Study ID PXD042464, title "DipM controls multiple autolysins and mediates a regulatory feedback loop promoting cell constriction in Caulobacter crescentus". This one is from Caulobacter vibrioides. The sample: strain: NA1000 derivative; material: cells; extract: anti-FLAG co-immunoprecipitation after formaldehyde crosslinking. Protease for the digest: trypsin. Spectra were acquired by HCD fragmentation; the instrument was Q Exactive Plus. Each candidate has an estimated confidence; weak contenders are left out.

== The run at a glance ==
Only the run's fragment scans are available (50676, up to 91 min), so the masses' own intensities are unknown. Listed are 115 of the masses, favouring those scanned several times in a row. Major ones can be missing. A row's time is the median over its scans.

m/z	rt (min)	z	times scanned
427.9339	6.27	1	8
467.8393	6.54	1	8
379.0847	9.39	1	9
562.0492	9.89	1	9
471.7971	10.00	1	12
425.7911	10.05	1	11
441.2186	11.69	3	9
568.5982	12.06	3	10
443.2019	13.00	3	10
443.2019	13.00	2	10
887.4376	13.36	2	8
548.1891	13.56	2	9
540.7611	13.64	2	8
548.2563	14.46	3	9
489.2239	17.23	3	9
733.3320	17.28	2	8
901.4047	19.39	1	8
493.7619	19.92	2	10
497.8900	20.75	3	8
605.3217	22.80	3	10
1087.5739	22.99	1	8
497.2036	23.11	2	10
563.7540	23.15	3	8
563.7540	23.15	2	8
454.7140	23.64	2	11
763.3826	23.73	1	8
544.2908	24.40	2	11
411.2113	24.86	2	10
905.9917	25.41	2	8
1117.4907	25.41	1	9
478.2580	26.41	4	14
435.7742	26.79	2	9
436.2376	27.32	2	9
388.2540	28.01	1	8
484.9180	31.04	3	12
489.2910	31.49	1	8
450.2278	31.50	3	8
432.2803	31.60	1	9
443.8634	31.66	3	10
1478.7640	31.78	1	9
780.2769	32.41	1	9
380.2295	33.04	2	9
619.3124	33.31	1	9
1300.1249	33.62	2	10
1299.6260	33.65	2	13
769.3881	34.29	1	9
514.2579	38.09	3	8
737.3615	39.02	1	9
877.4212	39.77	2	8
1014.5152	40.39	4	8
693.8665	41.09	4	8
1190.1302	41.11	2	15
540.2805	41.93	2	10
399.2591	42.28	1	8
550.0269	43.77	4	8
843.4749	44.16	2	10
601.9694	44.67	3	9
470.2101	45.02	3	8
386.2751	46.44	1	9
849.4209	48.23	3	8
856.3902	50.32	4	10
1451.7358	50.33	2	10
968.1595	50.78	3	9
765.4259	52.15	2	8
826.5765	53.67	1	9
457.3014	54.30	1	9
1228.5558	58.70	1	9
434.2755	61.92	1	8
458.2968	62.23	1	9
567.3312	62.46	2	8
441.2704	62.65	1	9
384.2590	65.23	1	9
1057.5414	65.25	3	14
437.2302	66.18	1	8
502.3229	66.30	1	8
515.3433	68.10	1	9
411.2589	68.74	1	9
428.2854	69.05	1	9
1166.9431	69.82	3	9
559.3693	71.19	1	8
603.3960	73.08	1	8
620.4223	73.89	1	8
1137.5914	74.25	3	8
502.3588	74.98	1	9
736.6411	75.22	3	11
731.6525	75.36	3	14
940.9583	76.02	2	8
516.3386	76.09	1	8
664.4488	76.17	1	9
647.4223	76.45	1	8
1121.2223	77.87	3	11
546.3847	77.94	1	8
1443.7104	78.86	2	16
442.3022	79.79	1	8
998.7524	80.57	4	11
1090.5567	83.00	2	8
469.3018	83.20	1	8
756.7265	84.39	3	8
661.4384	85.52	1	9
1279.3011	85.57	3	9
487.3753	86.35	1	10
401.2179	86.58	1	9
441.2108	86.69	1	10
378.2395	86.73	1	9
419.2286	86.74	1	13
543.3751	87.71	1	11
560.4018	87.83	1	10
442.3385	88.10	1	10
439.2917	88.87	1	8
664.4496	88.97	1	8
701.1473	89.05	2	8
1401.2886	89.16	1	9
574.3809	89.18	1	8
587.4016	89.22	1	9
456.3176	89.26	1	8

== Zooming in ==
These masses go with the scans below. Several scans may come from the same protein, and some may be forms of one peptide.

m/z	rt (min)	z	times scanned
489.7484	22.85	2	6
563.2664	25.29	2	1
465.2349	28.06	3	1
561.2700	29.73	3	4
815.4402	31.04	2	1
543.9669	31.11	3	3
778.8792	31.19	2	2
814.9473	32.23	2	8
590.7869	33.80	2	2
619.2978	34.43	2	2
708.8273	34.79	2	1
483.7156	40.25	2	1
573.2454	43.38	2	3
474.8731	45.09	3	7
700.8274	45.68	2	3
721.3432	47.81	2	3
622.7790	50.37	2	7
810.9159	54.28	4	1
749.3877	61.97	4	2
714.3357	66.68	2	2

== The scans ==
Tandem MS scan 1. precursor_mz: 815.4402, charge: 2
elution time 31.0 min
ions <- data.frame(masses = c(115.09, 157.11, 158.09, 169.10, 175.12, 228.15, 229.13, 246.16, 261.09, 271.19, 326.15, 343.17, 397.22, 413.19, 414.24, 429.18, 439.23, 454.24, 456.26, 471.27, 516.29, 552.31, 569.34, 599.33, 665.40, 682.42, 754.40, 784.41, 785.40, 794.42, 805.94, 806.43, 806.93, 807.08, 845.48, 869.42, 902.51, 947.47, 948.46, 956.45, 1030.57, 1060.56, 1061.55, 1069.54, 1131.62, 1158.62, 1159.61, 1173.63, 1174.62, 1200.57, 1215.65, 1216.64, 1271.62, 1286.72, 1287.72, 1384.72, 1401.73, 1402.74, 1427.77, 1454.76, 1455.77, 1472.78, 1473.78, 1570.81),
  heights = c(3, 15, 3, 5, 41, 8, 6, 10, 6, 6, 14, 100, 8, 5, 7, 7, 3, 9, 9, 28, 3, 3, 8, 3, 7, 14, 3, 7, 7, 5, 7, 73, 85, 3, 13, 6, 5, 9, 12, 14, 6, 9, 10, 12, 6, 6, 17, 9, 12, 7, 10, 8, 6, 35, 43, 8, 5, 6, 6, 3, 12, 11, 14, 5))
Ion assignments: 175.12 [y1] | 246.16 [y2] | 414.24 [y4] | 471.27 [y5] | 785.40 [y8] | 948.46 [y9] | 1061.55 [y10] | 1174.62 [y11] | 1287.72 [y12] | 1402.74 [y13] | 1473.78 [y14] | 228.15 [b2] | 343.17 [b3] | 456.26 [b4] | 569.34 [b5] | 682.42 [b6] | 845.48 [b7] | 902.51 [b8] | 1030.57 [b9] | 1159.61 [b10] | 1216.64 [b11] | 1384.72 [b13] | 1455.77 [b14] | 157.11 [y1-H2O] | 158.09 [y1-NH3] | 229.13 [y2-NH3] | 397.22 [y4-NH3] | 454.24 [y5-NH3] | 326.15 [b3-NH3] | 439.23 [b4-NH3] | 552.31 [b5-NH3] | 665.40 [b6-NH3] | 1131.62 [a10] | 1427.77 [a14] | 806.43 [p-H2O(2+)] | 806.93 [p-NH3(2+)] | 169.10 [int. PA]
Peptide call: RADILLYGQQ[+0.9840]GPAAR
How sure: fairly high
Alternatives: RADILLYGQ[+0.9840]QGPAAR - very low
Same sequence; the site is what is uncertain.
From: Soluble lytic murein transglycosylase SdpA (sdpA, A0A0H3C7P1)

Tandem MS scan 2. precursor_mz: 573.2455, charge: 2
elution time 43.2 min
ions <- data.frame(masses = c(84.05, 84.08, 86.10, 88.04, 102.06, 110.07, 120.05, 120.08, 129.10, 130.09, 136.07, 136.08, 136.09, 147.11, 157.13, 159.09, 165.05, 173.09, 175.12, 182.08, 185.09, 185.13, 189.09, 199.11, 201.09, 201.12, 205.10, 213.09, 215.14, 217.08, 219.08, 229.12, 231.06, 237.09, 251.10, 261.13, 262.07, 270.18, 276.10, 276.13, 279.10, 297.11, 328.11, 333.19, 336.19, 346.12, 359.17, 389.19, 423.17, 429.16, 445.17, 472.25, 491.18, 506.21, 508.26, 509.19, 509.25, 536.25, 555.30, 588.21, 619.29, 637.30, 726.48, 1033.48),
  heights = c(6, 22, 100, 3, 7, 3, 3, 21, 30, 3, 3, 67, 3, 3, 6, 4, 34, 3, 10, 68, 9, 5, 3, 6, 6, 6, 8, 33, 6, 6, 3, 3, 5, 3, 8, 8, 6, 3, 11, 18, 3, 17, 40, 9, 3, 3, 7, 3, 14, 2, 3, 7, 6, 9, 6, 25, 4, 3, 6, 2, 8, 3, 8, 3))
Ion assignments: 182.08 [y1] | 297.11 [y2] | 509.19 [y4] | 205.10 [b2] | 276.13 [b3] | 423.17 [b4] | 536.25 [b5] | 637.30 [b6] | 279.10 [y2-H2O] | 491.18 [y4-H2O] | 359.17 [b4-CH4SO] | 472.25 [b5-CH4SO] | 619.29 [b6-H2O] | 508.26 [a5] | 185.09 [int. PD-CO] | 199.11 [int. TP] | 213.09 [int. PD] | 215.14 [int. LT] | 219.08 [int. AM[+15.9949]] | 231.06 [int. DD] | 261.13 [int. M[+15.9949]L] | 276.10 [int. GAM[+15.9949]] | 328.11 [int. PDD] | 389.19 [int. GAM[+15.9949]L] | 429.16 [int. TPDD] | 86.10 [imm. L/I] | 88.04 [imm. D] | 120.08 [imm. F] | 136.08 [imm. Y]
Peptide call: FGAM[+15.9949]LTPDDY
How sure: high
Alternatives: none
From: Soluble lytic murein transglycosylase SdpA (sdpA, A0A0H3C7P1)

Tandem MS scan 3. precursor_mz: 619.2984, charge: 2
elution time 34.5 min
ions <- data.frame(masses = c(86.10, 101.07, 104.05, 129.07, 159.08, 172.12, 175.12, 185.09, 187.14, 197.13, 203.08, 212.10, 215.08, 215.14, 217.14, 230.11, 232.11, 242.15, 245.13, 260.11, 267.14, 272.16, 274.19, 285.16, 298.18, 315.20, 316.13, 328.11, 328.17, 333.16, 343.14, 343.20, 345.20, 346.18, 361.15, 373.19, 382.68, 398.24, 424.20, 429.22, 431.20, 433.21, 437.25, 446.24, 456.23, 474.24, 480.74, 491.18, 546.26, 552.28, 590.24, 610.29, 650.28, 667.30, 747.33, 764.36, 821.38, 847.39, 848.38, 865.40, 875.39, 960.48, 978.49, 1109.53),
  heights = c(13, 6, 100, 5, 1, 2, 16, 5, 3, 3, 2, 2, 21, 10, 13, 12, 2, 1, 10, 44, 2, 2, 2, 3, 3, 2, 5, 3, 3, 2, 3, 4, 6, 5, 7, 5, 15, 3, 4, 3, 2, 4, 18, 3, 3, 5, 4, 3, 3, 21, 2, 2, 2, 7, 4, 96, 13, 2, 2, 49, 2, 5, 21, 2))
Ion assignments: 175.12 [y1] | 274.19 [y2] | 437.25 [y3] | 552.28 [y4] | 667.30 [y5] | 764.36 [y6] | 382.68 [y6(2+)] | 865.40 [y7] | 433.21 [y7(2+)] | 978.49 [y8] | 1109.53 [y9] | 129.07 [b2] | 260.11 [b3] | 373.19 [b4] | 474.24 [b5] | 650.28 [y5-NH3] | 747.33 [y6-NH3] | 847.39 [y7-H2O] | 848.38 [y7-NH3] | 424.20 [y7-H2O(2+)] | 960.48 [y8-H2O] | 480.74 [y8-H2O(2+)] | 546.26 [y9-H2O(2+)] | 456.23 [b5-H2O] | 101.07 [a2] | 232.11 [a3] | 345.20 [a4] | 446.24 [a5] | 610.29 [p-H2O(2+)] | 187.14 [int. LT-CO] | 197.13 [int. LT-H2O] | 203.08 [int. AM] | 215.14 [int. LT] | 217.14 [int. ML-CO] | 245.13 [int. ML] | 328.11 [int. PDD] | 328.17 [int. MLT-H2O] | 346.18 [int. MLT] | 491.18 [int. PDDY] | 590.24 [int. PDDYV] | 86.10 [imm. L/I] | 104.05 [imm. M]
Peptide call: GAMLTPDDYVR
How sure: high
Alternatives: none
From: Soluble lytic murein transglycosylase SdpA (sdpA, A0A0H3C7P1)

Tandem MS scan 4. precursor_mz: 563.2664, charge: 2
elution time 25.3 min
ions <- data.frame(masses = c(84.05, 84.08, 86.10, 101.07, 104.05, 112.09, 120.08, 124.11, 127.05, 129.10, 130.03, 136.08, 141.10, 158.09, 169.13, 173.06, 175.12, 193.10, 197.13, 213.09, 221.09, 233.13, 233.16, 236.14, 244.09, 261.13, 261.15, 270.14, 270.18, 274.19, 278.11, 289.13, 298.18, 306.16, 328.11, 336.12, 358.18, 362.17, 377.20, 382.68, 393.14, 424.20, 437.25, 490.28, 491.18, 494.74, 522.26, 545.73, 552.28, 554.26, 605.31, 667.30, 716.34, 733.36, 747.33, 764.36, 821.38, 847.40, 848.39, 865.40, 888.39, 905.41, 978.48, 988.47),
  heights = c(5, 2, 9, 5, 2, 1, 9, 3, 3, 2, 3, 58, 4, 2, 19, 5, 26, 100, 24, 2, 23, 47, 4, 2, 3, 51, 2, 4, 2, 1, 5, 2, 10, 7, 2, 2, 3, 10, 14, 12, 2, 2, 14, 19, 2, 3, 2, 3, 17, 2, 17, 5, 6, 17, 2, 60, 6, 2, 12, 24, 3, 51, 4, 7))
Relative to scan 3, this peptide measures about 112.06 Da lighter. Shared peaks include that scan's y2, y3, y4, y5, y6, y6(2+), y7 and y8. Moved by the same mass: scan 3's b4 to 261.13 (b2 here), b5 to 362.17 (b3 here).
Ion assignments: 175.12 [y1] | 274.19 [y2] | 437.25 [y3] | 552.28 [y4] | 667.30 [y5] | 764.36 [y6] | 382.68 [y6(2+)] | 865.40 [y7] | 978.48 [y8] | 261.13 [b2] | 362.17 [b3] | 158.09 [y1-NH3] | 747.33 [y6-NH3] | 424.20 [y7-H2O(2+)] | 197.13 [b2-CH4SO] | 298.18 [b3-CH4SO] | 233.13 [a2] | 554.26 [p-H2O(2+)] | 213.09 [int. PD] | 328.11 [int. PDD] | 491.18 [int. PDDY] | 86.10 [imm. L/I] | 104.05 [imm. M] | 112.09 [imm. R-NH3] | 136.08 [imm. Y]
Peptide call: M[+15.9949]LTPDDYVR
How sure: high
Alternatives: none
From: Soluble lytic murein transglycosylase SdpA (sdpA, A0A0H3C7P1)

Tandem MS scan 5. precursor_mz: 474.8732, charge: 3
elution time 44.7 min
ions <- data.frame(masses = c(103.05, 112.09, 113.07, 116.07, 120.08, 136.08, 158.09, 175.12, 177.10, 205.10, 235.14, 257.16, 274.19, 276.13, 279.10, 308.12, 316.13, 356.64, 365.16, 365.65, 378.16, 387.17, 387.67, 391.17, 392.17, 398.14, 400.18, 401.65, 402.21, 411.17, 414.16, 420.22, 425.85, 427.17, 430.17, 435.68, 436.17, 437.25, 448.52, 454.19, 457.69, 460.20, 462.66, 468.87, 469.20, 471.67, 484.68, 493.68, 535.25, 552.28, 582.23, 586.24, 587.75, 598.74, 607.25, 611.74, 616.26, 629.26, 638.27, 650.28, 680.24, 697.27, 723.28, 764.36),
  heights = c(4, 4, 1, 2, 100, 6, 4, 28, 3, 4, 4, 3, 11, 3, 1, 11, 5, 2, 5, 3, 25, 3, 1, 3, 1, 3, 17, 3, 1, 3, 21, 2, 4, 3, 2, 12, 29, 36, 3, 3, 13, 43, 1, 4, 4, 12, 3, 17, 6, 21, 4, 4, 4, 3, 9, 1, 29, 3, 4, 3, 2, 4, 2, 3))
Against scan 3, this peptide measures about 185.02 Da heavier. Shared peaks include scan 3's y1, y2, y3 and y4.
Ion assignments: 175.12 [y1] | 274.19 [y2] | 437.25 [y3] | 552.28 [y4] | 401.65 [y6(2+)] | 638.27 [y11(2+)] | 425.85 [y11(3+)] | 205.10 [b2] | 276.13 [b3] | 158.09 [y1-NH3] | 257.16 [y2-NH3] | 420.22 [y3-NH3] | 535.25 [y4-NH3] | 629.26 [y11-H2O(2+)] | 177.10 [a2] | 468.87 [p-H2O(3+)] | 469.20 [p-NH3(3+)] | 279.10 [int. DY] | 378.16 [int. DYV] | 112.09 [imm. R-NH3] | 120.08 [imm. F] | 136.08 [imm. Y]
Peptide call: FGAMLTPDDYVR plus a calcium ion in place of two protons (+37.947 Da), site not determined
How sure: fairly high
Alternatives: none
From: Soluble lytic murein transglycosylase SdpA (sdpA, A0A0H3C7P1)

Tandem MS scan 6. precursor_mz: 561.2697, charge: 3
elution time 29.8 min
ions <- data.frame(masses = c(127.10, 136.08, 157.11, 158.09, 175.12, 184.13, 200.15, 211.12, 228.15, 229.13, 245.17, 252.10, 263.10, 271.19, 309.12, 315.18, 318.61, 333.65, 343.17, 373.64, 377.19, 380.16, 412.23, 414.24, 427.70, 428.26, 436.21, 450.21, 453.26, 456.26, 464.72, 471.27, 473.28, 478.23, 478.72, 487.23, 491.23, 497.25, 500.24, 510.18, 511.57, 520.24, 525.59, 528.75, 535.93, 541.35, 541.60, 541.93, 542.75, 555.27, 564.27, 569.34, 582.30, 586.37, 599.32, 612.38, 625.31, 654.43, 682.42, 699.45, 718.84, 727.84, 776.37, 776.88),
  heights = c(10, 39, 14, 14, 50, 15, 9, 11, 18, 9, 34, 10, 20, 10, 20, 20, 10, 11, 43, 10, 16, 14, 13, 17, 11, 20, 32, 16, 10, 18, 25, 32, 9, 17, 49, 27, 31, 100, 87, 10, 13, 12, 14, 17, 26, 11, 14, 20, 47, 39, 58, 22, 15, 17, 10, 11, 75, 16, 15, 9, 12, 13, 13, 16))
Ion assignments: -
Peptide call: no confident match

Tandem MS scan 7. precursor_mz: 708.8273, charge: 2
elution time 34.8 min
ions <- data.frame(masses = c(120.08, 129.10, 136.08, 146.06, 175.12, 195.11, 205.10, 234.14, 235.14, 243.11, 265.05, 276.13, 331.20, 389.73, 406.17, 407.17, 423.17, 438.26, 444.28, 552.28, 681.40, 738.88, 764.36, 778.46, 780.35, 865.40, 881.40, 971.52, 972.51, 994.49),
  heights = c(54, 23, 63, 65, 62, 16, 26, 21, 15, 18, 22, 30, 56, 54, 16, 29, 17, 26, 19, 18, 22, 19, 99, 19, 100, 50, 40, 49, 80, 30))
Relative to scan 2, this peptide measures about 271.16 Da heavier. The peaks in common include scan 2's b2, b3 and b4. Shifted by that mass: scan 2's y4 to 780.35 (y6 here).
Ion assignments: 175.12 [y1] | 552.28 [y4] | 780.35 [y6] | 881.40 [y7] | 994.49 [y8] | 205.10 [b2] | 276.13 [b3] | 423.17 [b4] | 120.08 [imm. F] | 136.08 [imm. Y]
Peptide call: FGAM[+15.9949]LTP[+15.9949]DDYVR
How sure: medium
Alternatives: none
From: Soluble lytic murein transglycosylase SdpA (sdpA, A0A0H3C7P1), if the peptide is right

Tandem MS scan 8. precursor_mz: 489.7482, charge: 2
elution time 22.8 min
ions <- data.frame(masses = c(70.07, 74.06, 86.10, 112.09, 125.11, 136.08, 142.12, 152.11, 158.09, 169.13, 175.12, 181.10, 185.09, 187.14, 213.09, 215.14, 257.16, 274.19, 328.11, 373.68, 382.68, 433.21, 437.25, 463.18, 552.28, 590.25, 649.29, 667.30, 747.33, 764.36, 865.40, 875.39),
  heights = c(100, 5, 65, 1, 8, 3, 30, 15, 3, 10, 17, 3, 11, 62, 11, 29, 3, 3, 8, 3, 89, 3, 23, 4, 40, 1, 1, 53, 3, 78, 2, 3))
Compared with scan 3, the neutral mass is about 259.10 Da lighter. Shared peaks include scan 3's y2, y3, y4, y5, y6, y6(2+), y7 and y7(2+). Shifted by that mass: scan 3's b5 to 215.14 (b2 here).
Ion assignments: 175.12 [y1] | 274.19 [y2] | 437.25 [y3] | 552.28 [y4] | 667.30 [y5] | 764.36 [y6] | 382.68 [y6(2+)] | 865.40 [y7] | 433.21 [y7(2+)] | 215.14 [b2] | 158.09 [y1-NH3] | 257.16 [y2-NH3] | 649.29 [y5-H2O] | 747.33 [y6-NH3] | 373.68 [y6-H2O(2+)] | 187.14 [a2] | 185.09 [int. PD-CO] | 213.09 [int. PD] | 328.11 [int. PDD] | 590.25 [int. PDDYV] | 70.07 [imm. P] | 74.06 [imm. T] | 86.10 [imm. L/I] | 112.09 [imm. R-NH3] | 136.08 [imm. Y]
Peptide call: LTPDDYVR
How sure: high
Alternatives: none
From: Soluble lytic murein transglycosylase SdpA (sdpA, A0A0H3C7P1)

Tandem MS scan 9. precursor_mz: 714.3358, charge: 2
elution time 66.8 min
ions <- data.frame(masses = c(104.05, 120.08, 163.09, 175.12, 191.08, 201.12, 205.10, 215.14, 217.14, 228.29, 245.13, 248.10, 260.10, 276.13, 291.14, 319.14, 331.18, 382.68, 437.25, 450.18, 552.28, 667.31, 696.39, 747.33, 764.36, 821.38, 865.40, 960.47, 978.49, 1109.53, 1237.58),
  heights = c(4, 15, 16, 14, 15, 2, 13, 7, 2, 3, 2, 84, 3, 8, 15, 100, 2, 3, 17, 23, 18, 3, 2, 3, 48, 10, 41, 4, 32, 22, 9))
Relative to scan 5, this peptide measures about 5.06 Da heavier. Recurring here: that scan's y1, y3 and y4.
Ion assignments: 175.12 [y1] | 437.25 [y3] | 552.28 [y4] | 667.31 [y5] | 764.36 [y6] | 382.68 [y6(2+)] | 865.40 [y7] | 978.49 [y8] | 1109.53 [y9] | 1237.58 [y11] | 191.08 [b1] | 248.10 [b2] | 319.14 [b3] | 450.18 [b4] | 747.33 [y6-NH3] | 960.47 [y8-H2O] | 163.09 [a1] | 291.14 [a3] | 215.14 [int. LT] | 217.14 [int. ML-CO] | 245.13 [int. ML] | 260.10 [int. GAM] | 104.05 [imm. M] | 120.08 [imm. F]
Peptide call: [+43.0058]-FGAMLTPDDYVR
How sure: fairly high
Alternatives: none
From: Soluble lytic murein transglycosylase SdpA (sdpA, A0A0H3C7P1)

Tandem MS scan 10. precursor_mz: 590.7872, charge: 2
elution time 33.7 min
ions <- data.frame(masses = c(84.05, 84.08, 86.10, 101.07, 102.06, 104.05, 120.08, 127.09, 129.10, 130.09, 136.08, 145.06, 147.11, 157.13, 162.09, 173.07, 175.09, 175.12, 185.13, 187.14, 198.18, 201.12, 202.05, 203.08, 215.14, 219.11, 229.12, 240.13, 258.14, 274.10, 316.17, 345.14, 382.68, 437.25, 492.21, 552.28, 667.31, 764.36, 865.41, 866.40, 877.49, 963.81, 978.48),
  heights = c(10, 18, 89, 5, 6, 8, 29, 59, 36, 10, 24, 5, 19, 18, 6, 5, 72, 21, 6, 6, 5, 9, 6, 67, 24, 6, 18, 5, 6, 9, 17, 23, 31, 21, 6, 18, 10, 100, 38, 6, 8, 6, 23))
Relative to scan 3, this peptide measures about 57.02 Da lighter. Recurring here: scan 3's y1, y3, y4, y5, y6, y6(2+), y7 and y8. Shifted by that mass: scan 3's b3 to 203.08 (b2 here), b4 to 316.17 (b3 here).
Ion assignments: 175.12 [y1] | 437.25 [y3] | 552.28 [y4] | 667.31 [y5] | 764.36 [y6] | 382.68 [y6(2+)] | 865.41 [y7] | 978.48 [y8] | 203.08 [b2] | 316.17 [b3] | 175.09 [a2] | 187.14 [int. LT-CO] | 215.14 [int. LT] | 86.10 [imm. L/I] | 104.05 [imm. M] | 136.08 [imm. Y]
Peptide call: AMLTPDDYVR
How sure: high
Alternatives: none
From: Soluble lytic murein transglycosylase SdpA (sdpA, A0A0H3C7P1)

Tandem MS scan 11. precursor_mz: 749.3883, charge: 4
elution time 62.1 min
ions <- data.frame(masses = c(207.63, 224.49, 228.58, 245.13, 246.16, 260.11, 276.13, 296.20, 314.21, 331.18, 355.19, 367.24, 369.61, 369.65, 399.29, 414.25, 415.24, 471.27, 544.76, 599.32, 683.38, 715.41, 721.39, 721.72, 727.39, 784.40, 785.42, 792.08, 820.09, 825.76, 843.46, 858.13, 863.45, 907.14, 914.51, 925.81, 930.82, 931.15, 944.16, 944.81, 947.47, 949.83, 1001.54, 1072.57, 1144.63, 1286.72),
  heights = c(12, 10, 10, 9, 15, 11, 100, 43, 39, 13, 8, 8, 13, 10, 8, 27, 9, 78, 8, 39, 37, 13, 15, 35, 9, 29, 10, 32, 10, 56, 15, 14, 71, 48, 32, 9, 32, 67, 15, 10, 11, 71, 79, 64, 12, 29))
Compared with scan 1, the neutral mass is about 1364.66 Da heavier. Recurring here: that scan's y2, y4 and y5.
Ion assignments: 246.16 [y2] | 414.25 [y4] | 207.63 [y4(2+)] | 471.27 [y5] | 599.32 [y6] | 727.39 [y7] | 784.40 [y8] | 947.47 [y9] | 1286.72 [y12] | 721.39 [y19(3+)] | 792.08 [y21(3+)] | 825.76 [y22(3+)] | 863.45 [y23(3+)] | 907.14 [y24(3+)] | 930.82 [y25(3+)] | 949.83 [y26(3+)] | 276.13 [b3] | 1072.57 [y19-H2O(2+)] | 245.13 [int. ML] | 260.11 [int. GAM] | 721.72 [y19(3+) 13C] | 931.15 [y25(3+) 13C]
Peptide call: FGAMLTPDDYVRRADILLYGQQGPAAR
How sure: high
Alternatives: none
From: Soluble lytic murein transglycosylase SdpA (sdpA, A0A0H3C7P1)

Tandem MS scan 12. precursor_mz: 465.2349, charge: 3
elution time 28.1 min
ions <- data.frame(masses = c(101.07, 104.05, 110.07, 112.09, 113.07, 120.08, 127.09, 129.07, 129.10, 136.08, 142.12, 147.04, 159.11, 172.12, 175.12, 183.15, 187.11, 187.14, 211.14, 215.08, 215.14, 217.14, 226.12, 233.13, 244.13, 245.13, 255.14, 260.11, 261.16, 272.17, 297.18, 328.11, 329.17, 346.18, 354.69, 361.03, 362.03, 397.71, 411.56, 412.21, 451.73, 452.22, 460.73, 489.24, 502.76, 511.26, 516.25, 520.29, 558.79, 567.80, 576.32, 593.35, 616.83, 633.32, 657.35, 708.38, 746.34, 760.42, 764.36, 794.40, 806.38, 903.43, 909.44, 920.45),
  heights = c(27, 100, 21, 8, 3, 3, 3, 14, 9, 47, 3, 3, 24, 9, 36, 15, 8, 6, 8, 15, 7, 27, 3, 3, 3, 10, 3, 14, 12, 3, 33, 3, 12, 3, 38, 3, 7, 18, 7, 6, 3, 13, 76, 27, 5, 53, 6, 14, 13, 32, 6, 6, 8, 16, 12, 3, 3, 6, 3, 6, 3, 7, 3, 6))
Relative to scan 3, the neutral mass is about 156.10 Da heavier. The peaks in common include scan 3's b2, b3 and y1. Moved by the same mass, divided by the ion's charge: scan 3's y3 to 593.35 (y4 here), y4 to 708.38 (y5 here), y6 to 920.45 (y7 here), y6(2+) to 460.73 (y7(2+) here), y7(2+) to 511.26 (y8(2+) here).
Ion assignments: 175.12 [y1] | 593.35 [y4] | 297.18 [y4(2+)] | 708.38 [y5] | 354.69 [y5(2+)] | 412.21 [y6(2+)] | 920.45 [y7] | 460.73 [y7(2+)] | 511.26 [y8(2+)] | 567.80 [y9(2+)] | 633.32 [y10(2+)] | 129.07 [b2] | 260.11 [b3] | 576.32 [y4-NH3] | 346.18 [y5-NH3(2+)] | 806.38 [y6-NH3] | 903.43 [y7-NH3] | 451.73 [y7-H2O(2+)] | 452.22 [y7-NH3(2+)] | 558.79 [y9-H2O(2+)] | 101.07 [a2] | 187.14 [int. LT-CO] | 215.14 [int. LT] | 217.14 [int. ML-CO] | 245.13 [int. ML] | 328.11 [int. PDD] | 746.34 [int. PDDYVR] | 104.05 [imm. M] | 112.09 [imm. R-NH3] | 136.08 [imm. Y]
Peptide call: GAMLTPDDYVRR
How sure: high
Alternatives: none
From: Soluble lytic murein transglycosylase SdpA (sdpA, A0A0H3C7P1)

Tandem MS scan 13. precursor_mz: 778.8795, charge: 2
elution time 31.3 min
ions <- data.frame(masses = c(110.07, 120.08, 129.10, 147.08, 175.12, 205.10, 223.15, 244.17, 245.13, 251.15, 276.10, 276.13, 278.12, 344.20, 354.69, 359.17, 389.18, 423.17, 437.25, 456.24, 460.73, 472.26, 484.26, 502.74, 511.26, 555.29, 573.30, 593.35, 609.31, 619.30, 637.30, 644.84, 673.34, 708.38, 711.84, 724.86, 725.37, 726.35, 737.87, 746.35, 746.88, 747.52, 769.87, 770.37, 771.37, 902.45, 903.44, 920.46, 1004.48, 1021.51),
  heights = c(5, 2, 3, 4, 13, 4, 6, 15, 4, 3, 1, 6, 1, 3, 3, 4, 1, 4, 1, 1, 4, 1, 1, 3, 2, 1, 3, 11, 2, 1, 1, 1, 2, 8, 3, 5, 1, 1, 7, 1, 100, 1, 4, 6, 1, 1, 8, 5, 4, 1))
Against scan 2, the neutral mass is about 411.27 Da heavier. Recurring here: scan 2's b2, b3, b4 and b6. Moved by the same mass: that scan's y1 to 593.35 (y4 here), y2 to 708.38 (y5 here), y4 to 920.46 (y7 here).
Ion assignments: 175.12 [y1] | 593.35 [y4] | 708.38 [y5] | 920.46 [y7] | 460.73 [y7(2+)] | 1021.51 [y8] | 511.26 [y8(2+)] | 205.10 [b2] | 276.13 [b3] | 423.17 [b4] | 637.30 [b6] | 902.45 [y7-H2O] | 903.44 [y7-NH3] | 1004.48 [y8-NH3] | 502.74 [y8-NH3(2+)] | 359.17 [b4-CH4SO] | 472.26 [b5-CH4SO] | 573.30 [b6-CH4SO] | 619.30 [b6-H2O] | 746.88 [p-CH4SO(2+)] | 769.87 [p-H2O(2+)] | 770.37 [p-NH3(2+)] | 276.10 [int. GAM[+15.9949]] | 389.18 [int. GAM[+15.9949]L] | 120.08 [imm. F]
Peptide call: FGAM[+15.9949]LTPDDYVRR
How sure: high
Alternatives: none
From: Soluble lytic murein transglycosylase SdpA (sdpA, A0A0H3C7P1)

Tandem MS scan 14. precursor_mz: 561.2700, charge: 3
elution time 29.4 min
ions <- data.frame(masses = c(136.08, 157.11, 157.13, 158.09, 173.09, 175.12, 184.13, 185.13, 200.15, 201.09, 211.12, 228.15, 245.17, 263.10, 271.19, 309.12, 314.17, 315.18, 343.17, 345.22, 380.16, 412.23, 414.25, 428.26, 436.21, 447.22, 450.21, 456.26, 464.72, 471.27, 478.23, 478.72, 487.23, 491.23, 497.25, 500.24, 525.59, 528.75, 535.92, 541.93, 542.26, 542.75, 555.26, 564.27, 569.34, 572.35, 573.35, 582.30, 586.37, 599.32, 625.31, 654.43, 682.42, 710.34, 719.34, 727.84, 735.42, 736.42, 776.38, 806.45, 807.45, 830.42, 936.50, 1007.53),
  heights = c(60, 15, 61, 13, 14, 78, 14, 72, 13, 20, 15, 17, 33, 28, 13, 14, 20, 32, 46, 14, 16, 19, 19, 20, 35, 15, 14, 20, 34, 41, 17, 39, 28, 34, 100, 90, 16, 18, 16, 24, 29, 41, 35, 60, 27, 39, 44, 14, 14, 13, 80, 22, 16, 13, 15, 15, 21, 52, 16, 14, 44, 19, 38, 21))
Ion assignments: -
Peptide call: no reliable match

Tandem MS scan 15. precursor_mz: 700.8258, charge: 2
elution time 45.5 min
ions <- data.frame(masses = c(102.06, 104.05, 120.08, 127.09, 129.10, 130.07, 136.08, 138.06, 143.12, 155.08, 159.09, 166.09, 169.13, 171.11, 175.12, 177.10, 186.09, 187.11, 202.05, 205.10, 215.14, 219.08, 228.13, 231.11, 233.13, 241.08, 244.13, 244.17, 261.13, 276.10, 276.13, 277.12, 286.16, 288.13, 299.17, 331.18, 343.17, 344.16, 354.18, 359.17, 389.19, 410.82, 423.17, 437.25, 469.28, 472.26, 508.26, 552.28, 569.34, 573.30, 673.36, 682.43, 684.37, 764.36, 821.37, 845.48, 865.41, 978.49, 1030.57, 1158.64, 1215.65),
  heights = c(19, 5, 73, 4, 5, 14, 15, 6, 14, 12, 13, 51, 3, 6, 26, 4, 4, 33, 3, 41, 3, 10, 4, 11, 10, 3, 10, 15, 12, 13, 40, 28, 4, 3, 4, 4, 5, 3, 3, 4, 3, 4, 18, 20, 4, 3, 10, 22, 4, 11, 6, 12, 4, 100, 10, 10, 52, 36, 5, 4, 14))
Compared with scan 13, this peptide measures about 156.11 Da lighter. Shared peaks include that scan's b2, b3, b4 and y1. Shifted by that mass: that scan's y4 to 437.25 (y3 here), y5 to 552.28 (y4 here), y7 to 764.36 (y6 here), y8 to 865.41 (y7 here).
Ion assignments: 175.12 [y1] | 437.25 [y3] | 552.28 [y4] | 764.36 [y6] | 865.41 [y7] | 978.49 [y8] | 205.10 [b2] | 276.13 [b3] | 423.17 [b4] | 359.17 [b4-CH4SO] | 472.26 [b5-CH4SO] | 573.30 [b6-CH4SO] | 177.10 [a2] | 215.14 [int. LT] | 219.08 [int. AM[+15.9949]] | 233.13 [int. M[+15.9949]L-CO] | 261.13 [int. M[+15.9949]L] | 276.10 [int. GAM[+15.9949]] | 389.19 [int. GAM[+15.9949]L] | 104.05 [imm. M] | 120.08 [imm. F] | 136.08 [imm. Y]
Peptide call: FGAM[+15.9949]LTPDDYVR
How sure: fairly high
Alternatives: none
From: Soluble lytic murein transglycosylase SdpA (sdpA, A0A0H3C7P1)

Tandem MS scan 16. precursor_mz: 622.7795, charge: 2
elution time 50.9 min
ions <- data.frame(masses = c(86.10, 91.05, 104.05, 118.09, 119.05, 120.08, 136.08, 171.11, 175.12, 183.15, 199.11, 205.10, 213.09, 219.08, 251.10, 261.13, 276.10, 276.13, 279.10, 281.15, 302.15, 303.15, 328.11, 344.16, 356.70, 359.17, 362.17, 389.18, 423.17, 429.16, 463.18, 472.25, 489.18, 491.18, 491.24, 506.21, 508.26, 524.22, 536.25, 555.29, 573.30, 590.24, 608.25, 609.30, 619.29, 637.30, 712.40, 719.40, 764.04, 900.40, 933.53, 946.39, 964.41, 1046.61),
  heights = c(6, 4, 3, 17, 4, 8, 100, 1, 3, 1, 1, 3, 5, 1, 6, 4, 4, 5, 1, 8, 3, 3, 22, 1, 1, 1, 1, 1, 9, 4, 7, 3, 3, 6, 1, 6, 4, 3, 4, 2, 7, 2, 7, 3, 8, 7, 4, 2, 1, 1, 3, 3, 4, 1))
Against scan 2, the neutral mass is about 99.07 Da heavier. Shared peaks include scan 2's b2, b3, b4, b5 and b6. Shifted by that mass: that scan's y1 to 281.15 (y2 here), y4 to 608.25 (y5 here).
Ion assignments: 118.09 [y1] | 281.15 [y2] | 608.25 [y5] | 205.10 [b2] | 276.13 [b3] | 423.17 [b4] | 536.25 [b5] | 637.30 [b6] | 964.41 [b9] | 590.24 [y5-H2O] | 359.17 [b4-CH4SO] | 472.25 [b5-CH4SO] | 573.30 [b6-CH4SO] | 619.29 [b6-H2O] | 900.40 [b9-CH4SO] | 946.39 [b9-H2O] | 508.26 [a5] | 171.11 [int. TP-CO] | 199.11 [int. TP] | 213.09 [int. PD] | 219.08 [int. AM[+15.9949]] | 251.10 [int. DY-CO] | 261.13 [int. M[+15.9949]L] | 276.10 [int. GAM[+15.9949]] | 279.10 [int. DY] | 328.11 [int. PDD] | 344.16 [int. M[+15.9949]LT-H2O] | 362.17 [int. M[+15.9949]LT] | 429.16 [int. TPDD] | 491.18 [int. PDDY] | 86.10 [imm. L/I] | 104.05 [imm. M] | 120.08 [imm. F] | 136.08 [imm. Y]
Peptide call: FGAM[+15.9949]LTPDDYV
How sure: high
Alternatives: none
From: Soluble lytic murein transglycosylase SdpA (sdpA, A0A0H3C7P1)

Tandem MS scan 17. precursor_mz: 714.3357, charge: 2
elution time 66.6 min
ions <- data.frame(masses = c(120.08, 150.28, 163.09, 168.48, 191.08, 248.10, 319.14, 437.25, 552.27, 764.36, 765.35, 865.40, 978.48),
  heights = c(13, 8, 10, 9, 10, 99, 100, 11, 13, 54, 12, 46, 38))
Same precursor as scan 9 and at about the same time. The peaks in common include scan 9's b1, b2, b3, y3, y4, y6, y7 and y8.
Ion assignments: 437.25 [y3] | 552.27 [y4] | 764.36 [y6] | 865.40 [y7] | 978.48 [y8] | 191.08 [b1] | 248.10 [b2] | 319.14 [b3] | 163.09 [a1] | 120.08 [imm. F]
Peptide call: [+43.0058]-FGAMLTPDDYVR
How sure: fairly high
Alternatives: none
From: Soluble lytic murein transglycosylase SdpA (sdpA, A0A0H3C7P1)

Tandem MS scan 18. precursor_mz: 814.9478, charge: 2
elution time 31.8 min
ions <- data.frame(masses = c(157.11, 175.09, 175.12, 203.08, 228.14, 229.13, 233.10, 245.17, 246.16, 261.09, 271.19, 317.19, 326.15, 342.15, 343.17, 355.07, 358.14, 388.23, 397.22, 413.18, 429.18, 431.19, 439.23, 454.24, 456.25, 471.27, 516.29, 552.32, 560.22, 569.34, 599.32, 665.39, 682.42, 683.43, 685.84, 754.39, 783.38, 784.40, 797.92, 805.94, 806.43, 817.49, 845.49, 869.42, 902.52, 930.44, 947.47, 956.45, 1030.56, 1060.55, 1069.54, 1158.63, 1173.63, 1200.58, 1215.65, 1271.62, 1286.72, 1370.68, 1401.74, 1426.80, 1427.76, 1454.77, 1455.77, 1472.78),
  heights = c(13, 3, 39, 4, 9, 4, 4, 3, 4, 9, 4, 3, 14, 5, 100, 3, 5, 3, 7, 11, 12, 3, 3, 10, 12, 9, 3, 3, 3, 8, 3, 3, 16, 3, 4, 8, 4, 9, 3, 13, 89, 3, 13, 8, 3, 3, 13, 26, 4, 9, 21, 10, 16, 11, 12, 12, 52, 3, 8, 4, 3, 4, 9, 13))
Compared with scan 1, this peptide measures about 0.98 Da lighter. The peaks in common include that scan's b5, b6, b7, b8, b9, y1, y2 and y5. Shifted by that mass: that scan's b10 to 1158.63, b11 to 1215.65, b14 to 1454.77, y8 to 784.40, y9 to 947.47.
Ion assignments: 175.12 [y1] | 246.16 [y2] | 317.19 [y3] | 471.27 [y5] | 599.32 [y6] | 784.40 [y8] | 947.47 [y9] | 1060.55 [y10] | 1173.63 [y11] | 1286.72 [y12] | 1401.74 [y13] | 1472.78 [y14] | 228.14 [b2] | 343.17 [b3] | 456.25 [b4] | 569.34 [b5] | 682.42 [b6] | 845.49 [b7] | 902.52 [b8] | 1030.56 [b9] | 1158.63 [b10] | 1215.65 [b11] | 1454.77 [b14] | 157.11 [y1-H2O] | 229.13 [y2-NH3] | 397.22 [y4-NH3] | 454.24 [y5-NH3] | 930.44 [y9-NH3] | 1455.77 [y14-NH3] | 326.15 [b3-NH3] | 439.23 [b4-NH3] | 552.32 [b5-NH3] | 665.39 [b6-NH3] | 817.49 [a7] | 805.94 [p-H2O(2+)] | 806.43 [p-NH3(2+)]
Peptide call: RADILLYGQQGPAAR
How sure: high
Alternatives: none
From: Soluble lytic murein transglycosylase SdpA (sdpA, A0A0H3C7P1)

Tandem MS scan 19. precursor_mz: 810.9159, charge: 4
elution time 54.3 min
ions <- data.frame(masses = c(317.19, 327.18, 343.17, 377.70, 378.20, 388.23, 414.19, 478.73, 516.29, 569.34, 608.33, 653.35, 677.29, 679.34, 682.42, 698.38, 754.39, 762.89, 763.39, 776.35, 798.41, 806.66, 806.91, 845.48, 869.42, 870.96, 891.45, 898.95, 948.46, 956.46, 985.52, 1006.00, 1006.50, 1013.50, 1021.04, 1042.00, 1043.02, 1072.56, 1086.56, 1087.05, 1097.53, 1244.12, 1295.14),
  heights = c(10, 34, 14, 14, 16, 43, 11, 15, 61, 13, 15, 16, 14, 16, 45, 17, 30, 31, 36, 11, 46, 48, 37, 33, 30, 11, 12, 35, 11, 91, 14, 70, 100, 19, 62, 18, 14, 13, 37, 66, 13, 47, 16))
Compared with scan 18, the neutral mass is about 1611.75 Da heavier. Shared peaks include scan 18's b3, b5, b6, b7 and y3.
Ion assignments: 317.19 [y3] | 388.23 [y4] | 516.29 [y5] | 653.35 [y6] | 327.18 [y6(2+)] | 754.39 [y7] | 377.70 [y7(2+)] | 869.42 [y8] | 956.46 [y9] | 478.73 [y9(2+)] | 1013.50 [y19(2+)] | 1042.00 [y20(2+)] | 343.17 [b3] | 569.34 [b5] | 682.42 [b6] | 845.48 [b7] | 608.33 [b11(2+)] | 985.52 [b18(2+)] | 1021.04 [b19(2+)] | 1086.56 [b20(2+)] | 1244.12 [b23(2+)] | 1097.53 [y21-NH3(2+)] | 806.66 [p-NH3(4+)] | 806.91 [p-NH3(4+) 13C] | 1087.05 [b20(2+) 13C]
Peptide call: RADILLYGQQGPAAREMVAMLSDTHQAAAR
How sure: high
Alternatives: none
From: Soluble lytic murein transglycosylase SdpA (sdpA, A0A0H3C7P1)

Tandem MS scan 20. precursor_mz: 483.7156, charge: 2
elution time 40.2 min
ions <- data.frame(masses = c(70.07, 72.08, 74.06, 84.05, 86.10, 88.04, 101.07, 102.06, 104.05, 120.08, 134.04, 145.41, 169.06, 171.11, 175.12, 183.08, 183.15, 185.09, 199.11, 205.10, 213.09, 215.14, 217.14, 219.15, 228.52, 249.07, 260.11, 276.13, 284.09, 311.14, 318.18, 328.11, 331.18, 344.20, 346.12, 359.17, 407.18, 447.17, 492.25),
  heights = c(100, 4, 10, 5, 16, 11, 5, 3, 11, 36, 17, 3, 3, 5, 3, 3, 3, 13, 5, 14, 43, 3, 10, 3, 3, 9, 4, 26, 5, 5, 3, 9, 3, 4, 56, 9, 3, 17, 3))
Ion assignments: 134.04 [y1] | 249.07 [y2] | 346.12 [y3] | 447.17 [y4] | 205.10 [b2] | 276.13 [b3] | 407.18 [b4] | 328.11 [y3-H2O] | 171.11 [int. TP-CO] | 185.09 [int. PD-CO] | 199.11 [int. TP] | 213.09 [int. PD] | 215.14 [int. LT] | 260.11 [int. GAM] | 70.07 [imm. P] | 74.06 [imm. T] | 86.10 [imm. L/I] | 88.04 [imm. D] | 104.05 [imm. M] | 120.08 [imm. F]
Peptide call: FGAMLTPDD
How sure: high
Alternatives: none
From: Soluble lytic murein transglycosylase SdpA (sdpA, A0A0H3C7P1)

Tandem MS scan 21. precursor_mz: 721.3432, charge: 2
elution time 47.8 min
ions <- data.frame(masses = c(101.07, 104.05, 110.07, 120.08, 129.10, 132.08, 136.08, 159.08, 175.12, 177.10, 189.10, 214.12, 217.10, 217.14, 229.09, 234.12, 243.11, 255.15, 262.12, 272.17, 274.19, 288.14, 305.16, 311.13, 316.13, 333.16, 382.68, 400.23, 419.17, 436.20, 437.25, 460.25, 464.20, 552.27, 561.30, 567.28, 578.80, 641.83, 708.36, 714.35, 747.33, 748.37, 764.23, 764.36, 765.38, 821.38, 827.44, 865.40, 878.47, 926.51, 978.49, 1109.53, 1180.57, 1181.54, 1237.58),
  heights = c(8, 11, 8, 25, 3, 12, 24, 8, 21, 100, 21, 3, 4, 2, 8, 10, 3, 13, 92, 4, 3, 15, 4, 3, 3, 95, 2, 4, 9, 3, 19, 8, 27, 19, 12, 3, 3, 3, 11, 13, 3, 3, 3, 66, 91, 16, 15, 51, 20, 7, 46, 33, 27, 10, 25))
Against scan 9, the neutral mass is about 14.01 Da heavier. Recurring here: scan 9's y3, y4, y6, y6(2+), y7, y8, y9 and y11. Moved by the same mass: scan 9's b2 to 262.12, b3 to 333.16, b4 to 464.20.
Ion assignments: 175.12 [y1] | 274.19 [y2] | 437.25 [y3] | 552.27 [y4] | 764.36 [y6] | 382.68 [y6(2+)] | 865.40 [y7] | 978.49 [y8] | 1109.53 [y9] | 1180.57 [y10] | 1237.58 [y11] | 262.12 [b2] | 333.16 [b3] | 464.20 [b4] | 747.33 [y6-NH3] | 177.10 [a1] | 234.12 [a2] | 305.16 [a3] | 436.20 [a4] | 104.05 [imm. M] | 120.08 [imm. F] | 136.08 [imm. Y]
Peptide call: [+57.0215]-FGAMLTPDDYVR
How sure: fairly high
Alternatives: none
From: Soluble lytic murein transglycosylase SdpA (sdpA, A0A0H3C7P1)

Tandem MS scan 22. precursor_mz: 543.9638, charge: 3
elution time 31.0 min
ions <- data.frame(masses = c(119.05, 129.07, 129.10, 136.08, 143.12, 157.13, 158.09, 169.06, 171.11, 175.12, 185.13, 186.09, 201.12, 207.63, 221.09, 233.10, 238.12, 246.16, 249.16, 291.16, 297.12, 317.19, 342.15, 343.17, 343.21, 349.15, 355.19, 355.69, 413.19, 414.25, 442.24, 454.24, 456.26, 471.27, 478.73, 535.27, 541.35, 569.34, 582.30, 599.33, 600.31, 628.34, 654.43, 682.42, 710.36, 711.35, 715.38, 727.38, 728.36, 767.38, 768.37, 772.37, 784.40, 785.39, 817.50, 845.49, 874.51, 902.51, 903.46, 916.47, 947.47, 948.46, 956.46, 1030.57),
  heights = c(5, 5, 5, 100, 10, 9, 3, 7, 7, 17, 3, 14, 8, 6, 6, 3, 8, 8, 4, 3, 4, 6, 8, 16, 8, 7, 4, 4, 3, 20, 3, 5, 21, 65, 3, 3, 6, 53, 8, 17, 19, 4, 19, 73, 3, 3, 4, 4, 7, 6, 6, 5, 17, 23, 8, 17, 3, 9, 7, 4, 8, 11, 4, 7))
The same neutral mass as scan 1, in a different charge state and at about the same time. Recurring here: scan 1's b8, b9, y1, y2, y4, y5, y8 and y9.
Ion assignments: 175.12 [y1] | 246.16 [y2] | 317.19 [y3] | 414.25 [y4] | 207.63 [y4(2+)] | 471.27 [y5] | 600.31 [y6] | 728.36 [y7] | 785.39 [y8] | 948.46 [y9] | 343.17 [b3] | 456.26 [b4] | 569.34 [b5] | 682.42 [b6] | 845.49 [b7] | 902.51 [b8] | 1030.57 [b9] | 158.09 [y1-NH3] | 454.24 [y5-NH3] | 711.35 [y7-NH3] | 768.37 [y8-NH3] | 541.35 [a5] | 654.43 [a6] | 817.50 [a7] | 874.51 [a8] | 186.09 [int. GQ] | 221.09 [int. YG] | 349.15 [int. YGQ] | 136.08 [imm. Y]
Peptide call: RADILLYGQQ[+0.9840]GPAAR
How sure: medium
Alternatives: RADILLYGQQGPAAR picked at isotope +1 - very low; RADILLYGQ[+0.9840]QGPAAR - very low
From: Soluble lytic murein transglycosylase SdpA (sdpA, A0A0H3C7P1)

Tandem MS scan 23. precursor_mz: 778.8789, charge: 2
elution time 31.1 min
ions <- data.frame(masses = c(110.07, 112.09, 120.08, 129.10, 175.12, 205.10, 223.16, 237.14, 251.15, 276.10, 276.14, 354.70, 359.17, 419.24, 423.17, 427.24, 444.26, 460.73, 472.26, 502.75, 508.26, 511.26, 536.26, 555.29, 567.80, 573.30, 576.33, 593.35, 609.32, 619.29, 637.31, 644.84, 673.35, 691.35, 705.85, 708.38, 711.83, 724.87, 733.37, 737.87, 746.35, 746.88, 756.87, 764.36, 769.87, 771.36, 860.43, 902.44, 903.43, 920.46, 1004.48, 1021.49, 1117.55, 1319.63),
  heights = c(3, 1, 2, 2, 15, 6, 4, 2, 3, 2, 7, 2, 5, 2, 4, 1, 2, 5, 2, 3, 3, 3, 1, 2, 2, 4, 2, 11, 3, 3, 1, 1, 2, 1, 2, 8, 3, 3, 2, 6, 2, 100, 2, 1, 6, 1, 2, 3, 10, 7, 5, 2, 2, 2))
Same precursor as scan 13 and at about the same time. Shared peaks include scan 13's b4, b6, y4, y5, y7, y7(2+), y8 and y8(2+).
Ion assignments: 593.35 [y4] | 708.38 [y5] | 920.46 [y7] | 460.73 [y7(2+)] | 1021.49 [y8] | 511.26 [y8(2+)] | 567.80 [y9(2+)] | 205.10 [b2] | 276.14 [b3] | 423.17 [b4] | 536.26 [b5] | 637.31 [b6] | 576.33 [y4-NH3] | 691.35 [y5-NH3] | 902.44 [y7-H2O] | 903.43 [y7-NH3] | 1004.48 [y8-NH3] | 502.75 [y8-NH3(2+)] | 1117.55 [y9-NH3] | 359.17 [b4-CH4SO] | 472.26 [b5-CH4SO] | 619.29 [b6-H2O] | 508.26 [a5] | 746.88 [p-CH4SO(2+)] | 769.87 [p-H2O(2+)] | 419.24 [int. YVR] | 746.35 [int. PDDYVR] | 120.08 [imm. F]
Peptide call: FGAM[+15.9949]LTPDDYVRR
How sure: high
Alternatives: none
From: Soluble lytic murein transglycosylase SdpA (sdpA, A0A0H3C7P1)

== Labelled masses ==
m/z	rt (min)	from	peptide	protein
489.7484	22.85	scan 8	LTPDDYVR	sdpA
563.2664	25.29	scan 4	M[+15.9949]LTPDDYVR	sdpA
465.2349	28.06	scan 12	GAMLTPDDYVRR	sdpA
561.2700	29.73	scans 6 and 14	unlabelled	-
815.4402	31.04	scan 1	RADILLYGQQ[+0.9840]GPAAR (site uncertain)	sdpA
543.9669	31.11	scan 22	RADILLYGQQ[+0.9840]GPAAR (modification uncertain)	sdpA
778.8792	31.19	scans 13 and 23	FGAM[+15.9949]LTPDDYVRR	sdpA
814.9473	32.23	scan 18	RADILLYGQQGPAAR	sdpA
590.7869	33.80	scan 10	AMLTPDDYVR	sdpA
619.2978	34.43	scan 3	GAMLTPDDYVR	sdpA
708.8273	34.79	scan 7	FGAM[+15.9949]LTP[+15.9949]DDYVR (uncertain)	sdpA, if the peptide is right
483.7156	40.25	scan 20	FGAMLTPDD	sdpA
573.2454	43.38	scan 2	FGAM[+15.9949]LTPDDY	sdpA
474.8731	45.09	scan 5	FGAMLTPDDYVR and a calcium ion in place of two protons (+37.947 Da), position not fixed by the fragments	sdpA
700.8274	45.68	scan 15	FGAM[+15.9949]LTPDDYVR	sdpA
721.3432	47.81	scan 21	[+57.0215]-FGAMLTPDDYVR	sdpA
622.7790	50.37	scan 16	FGAM[+15.9949]LTPDDYV	sdpA
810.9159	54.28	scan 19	RADILLYGQQGPAAREMVAMLSDTHQAAAR	sdpA
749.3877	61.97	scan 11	FGAMLTPDDYVRRADILLYGQQGPAAR	sdpA
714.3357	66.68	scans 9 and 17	[+43.0058]-FGAMLTPDDYVR	sdpA

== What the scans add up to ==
- Scans 1, 2, 3, 4, 5, 8, 9, 10, 11, 12, 13, 15, 16, 17, 18, 19, 20, 21, 22 and 23: 13 peptides of Soluble lytic murein transglycosylase SdpA (sdpA, A0A0H3C7P1). These scans cover residues 197-238 of its 699 residues. Scan 7 may belong here too.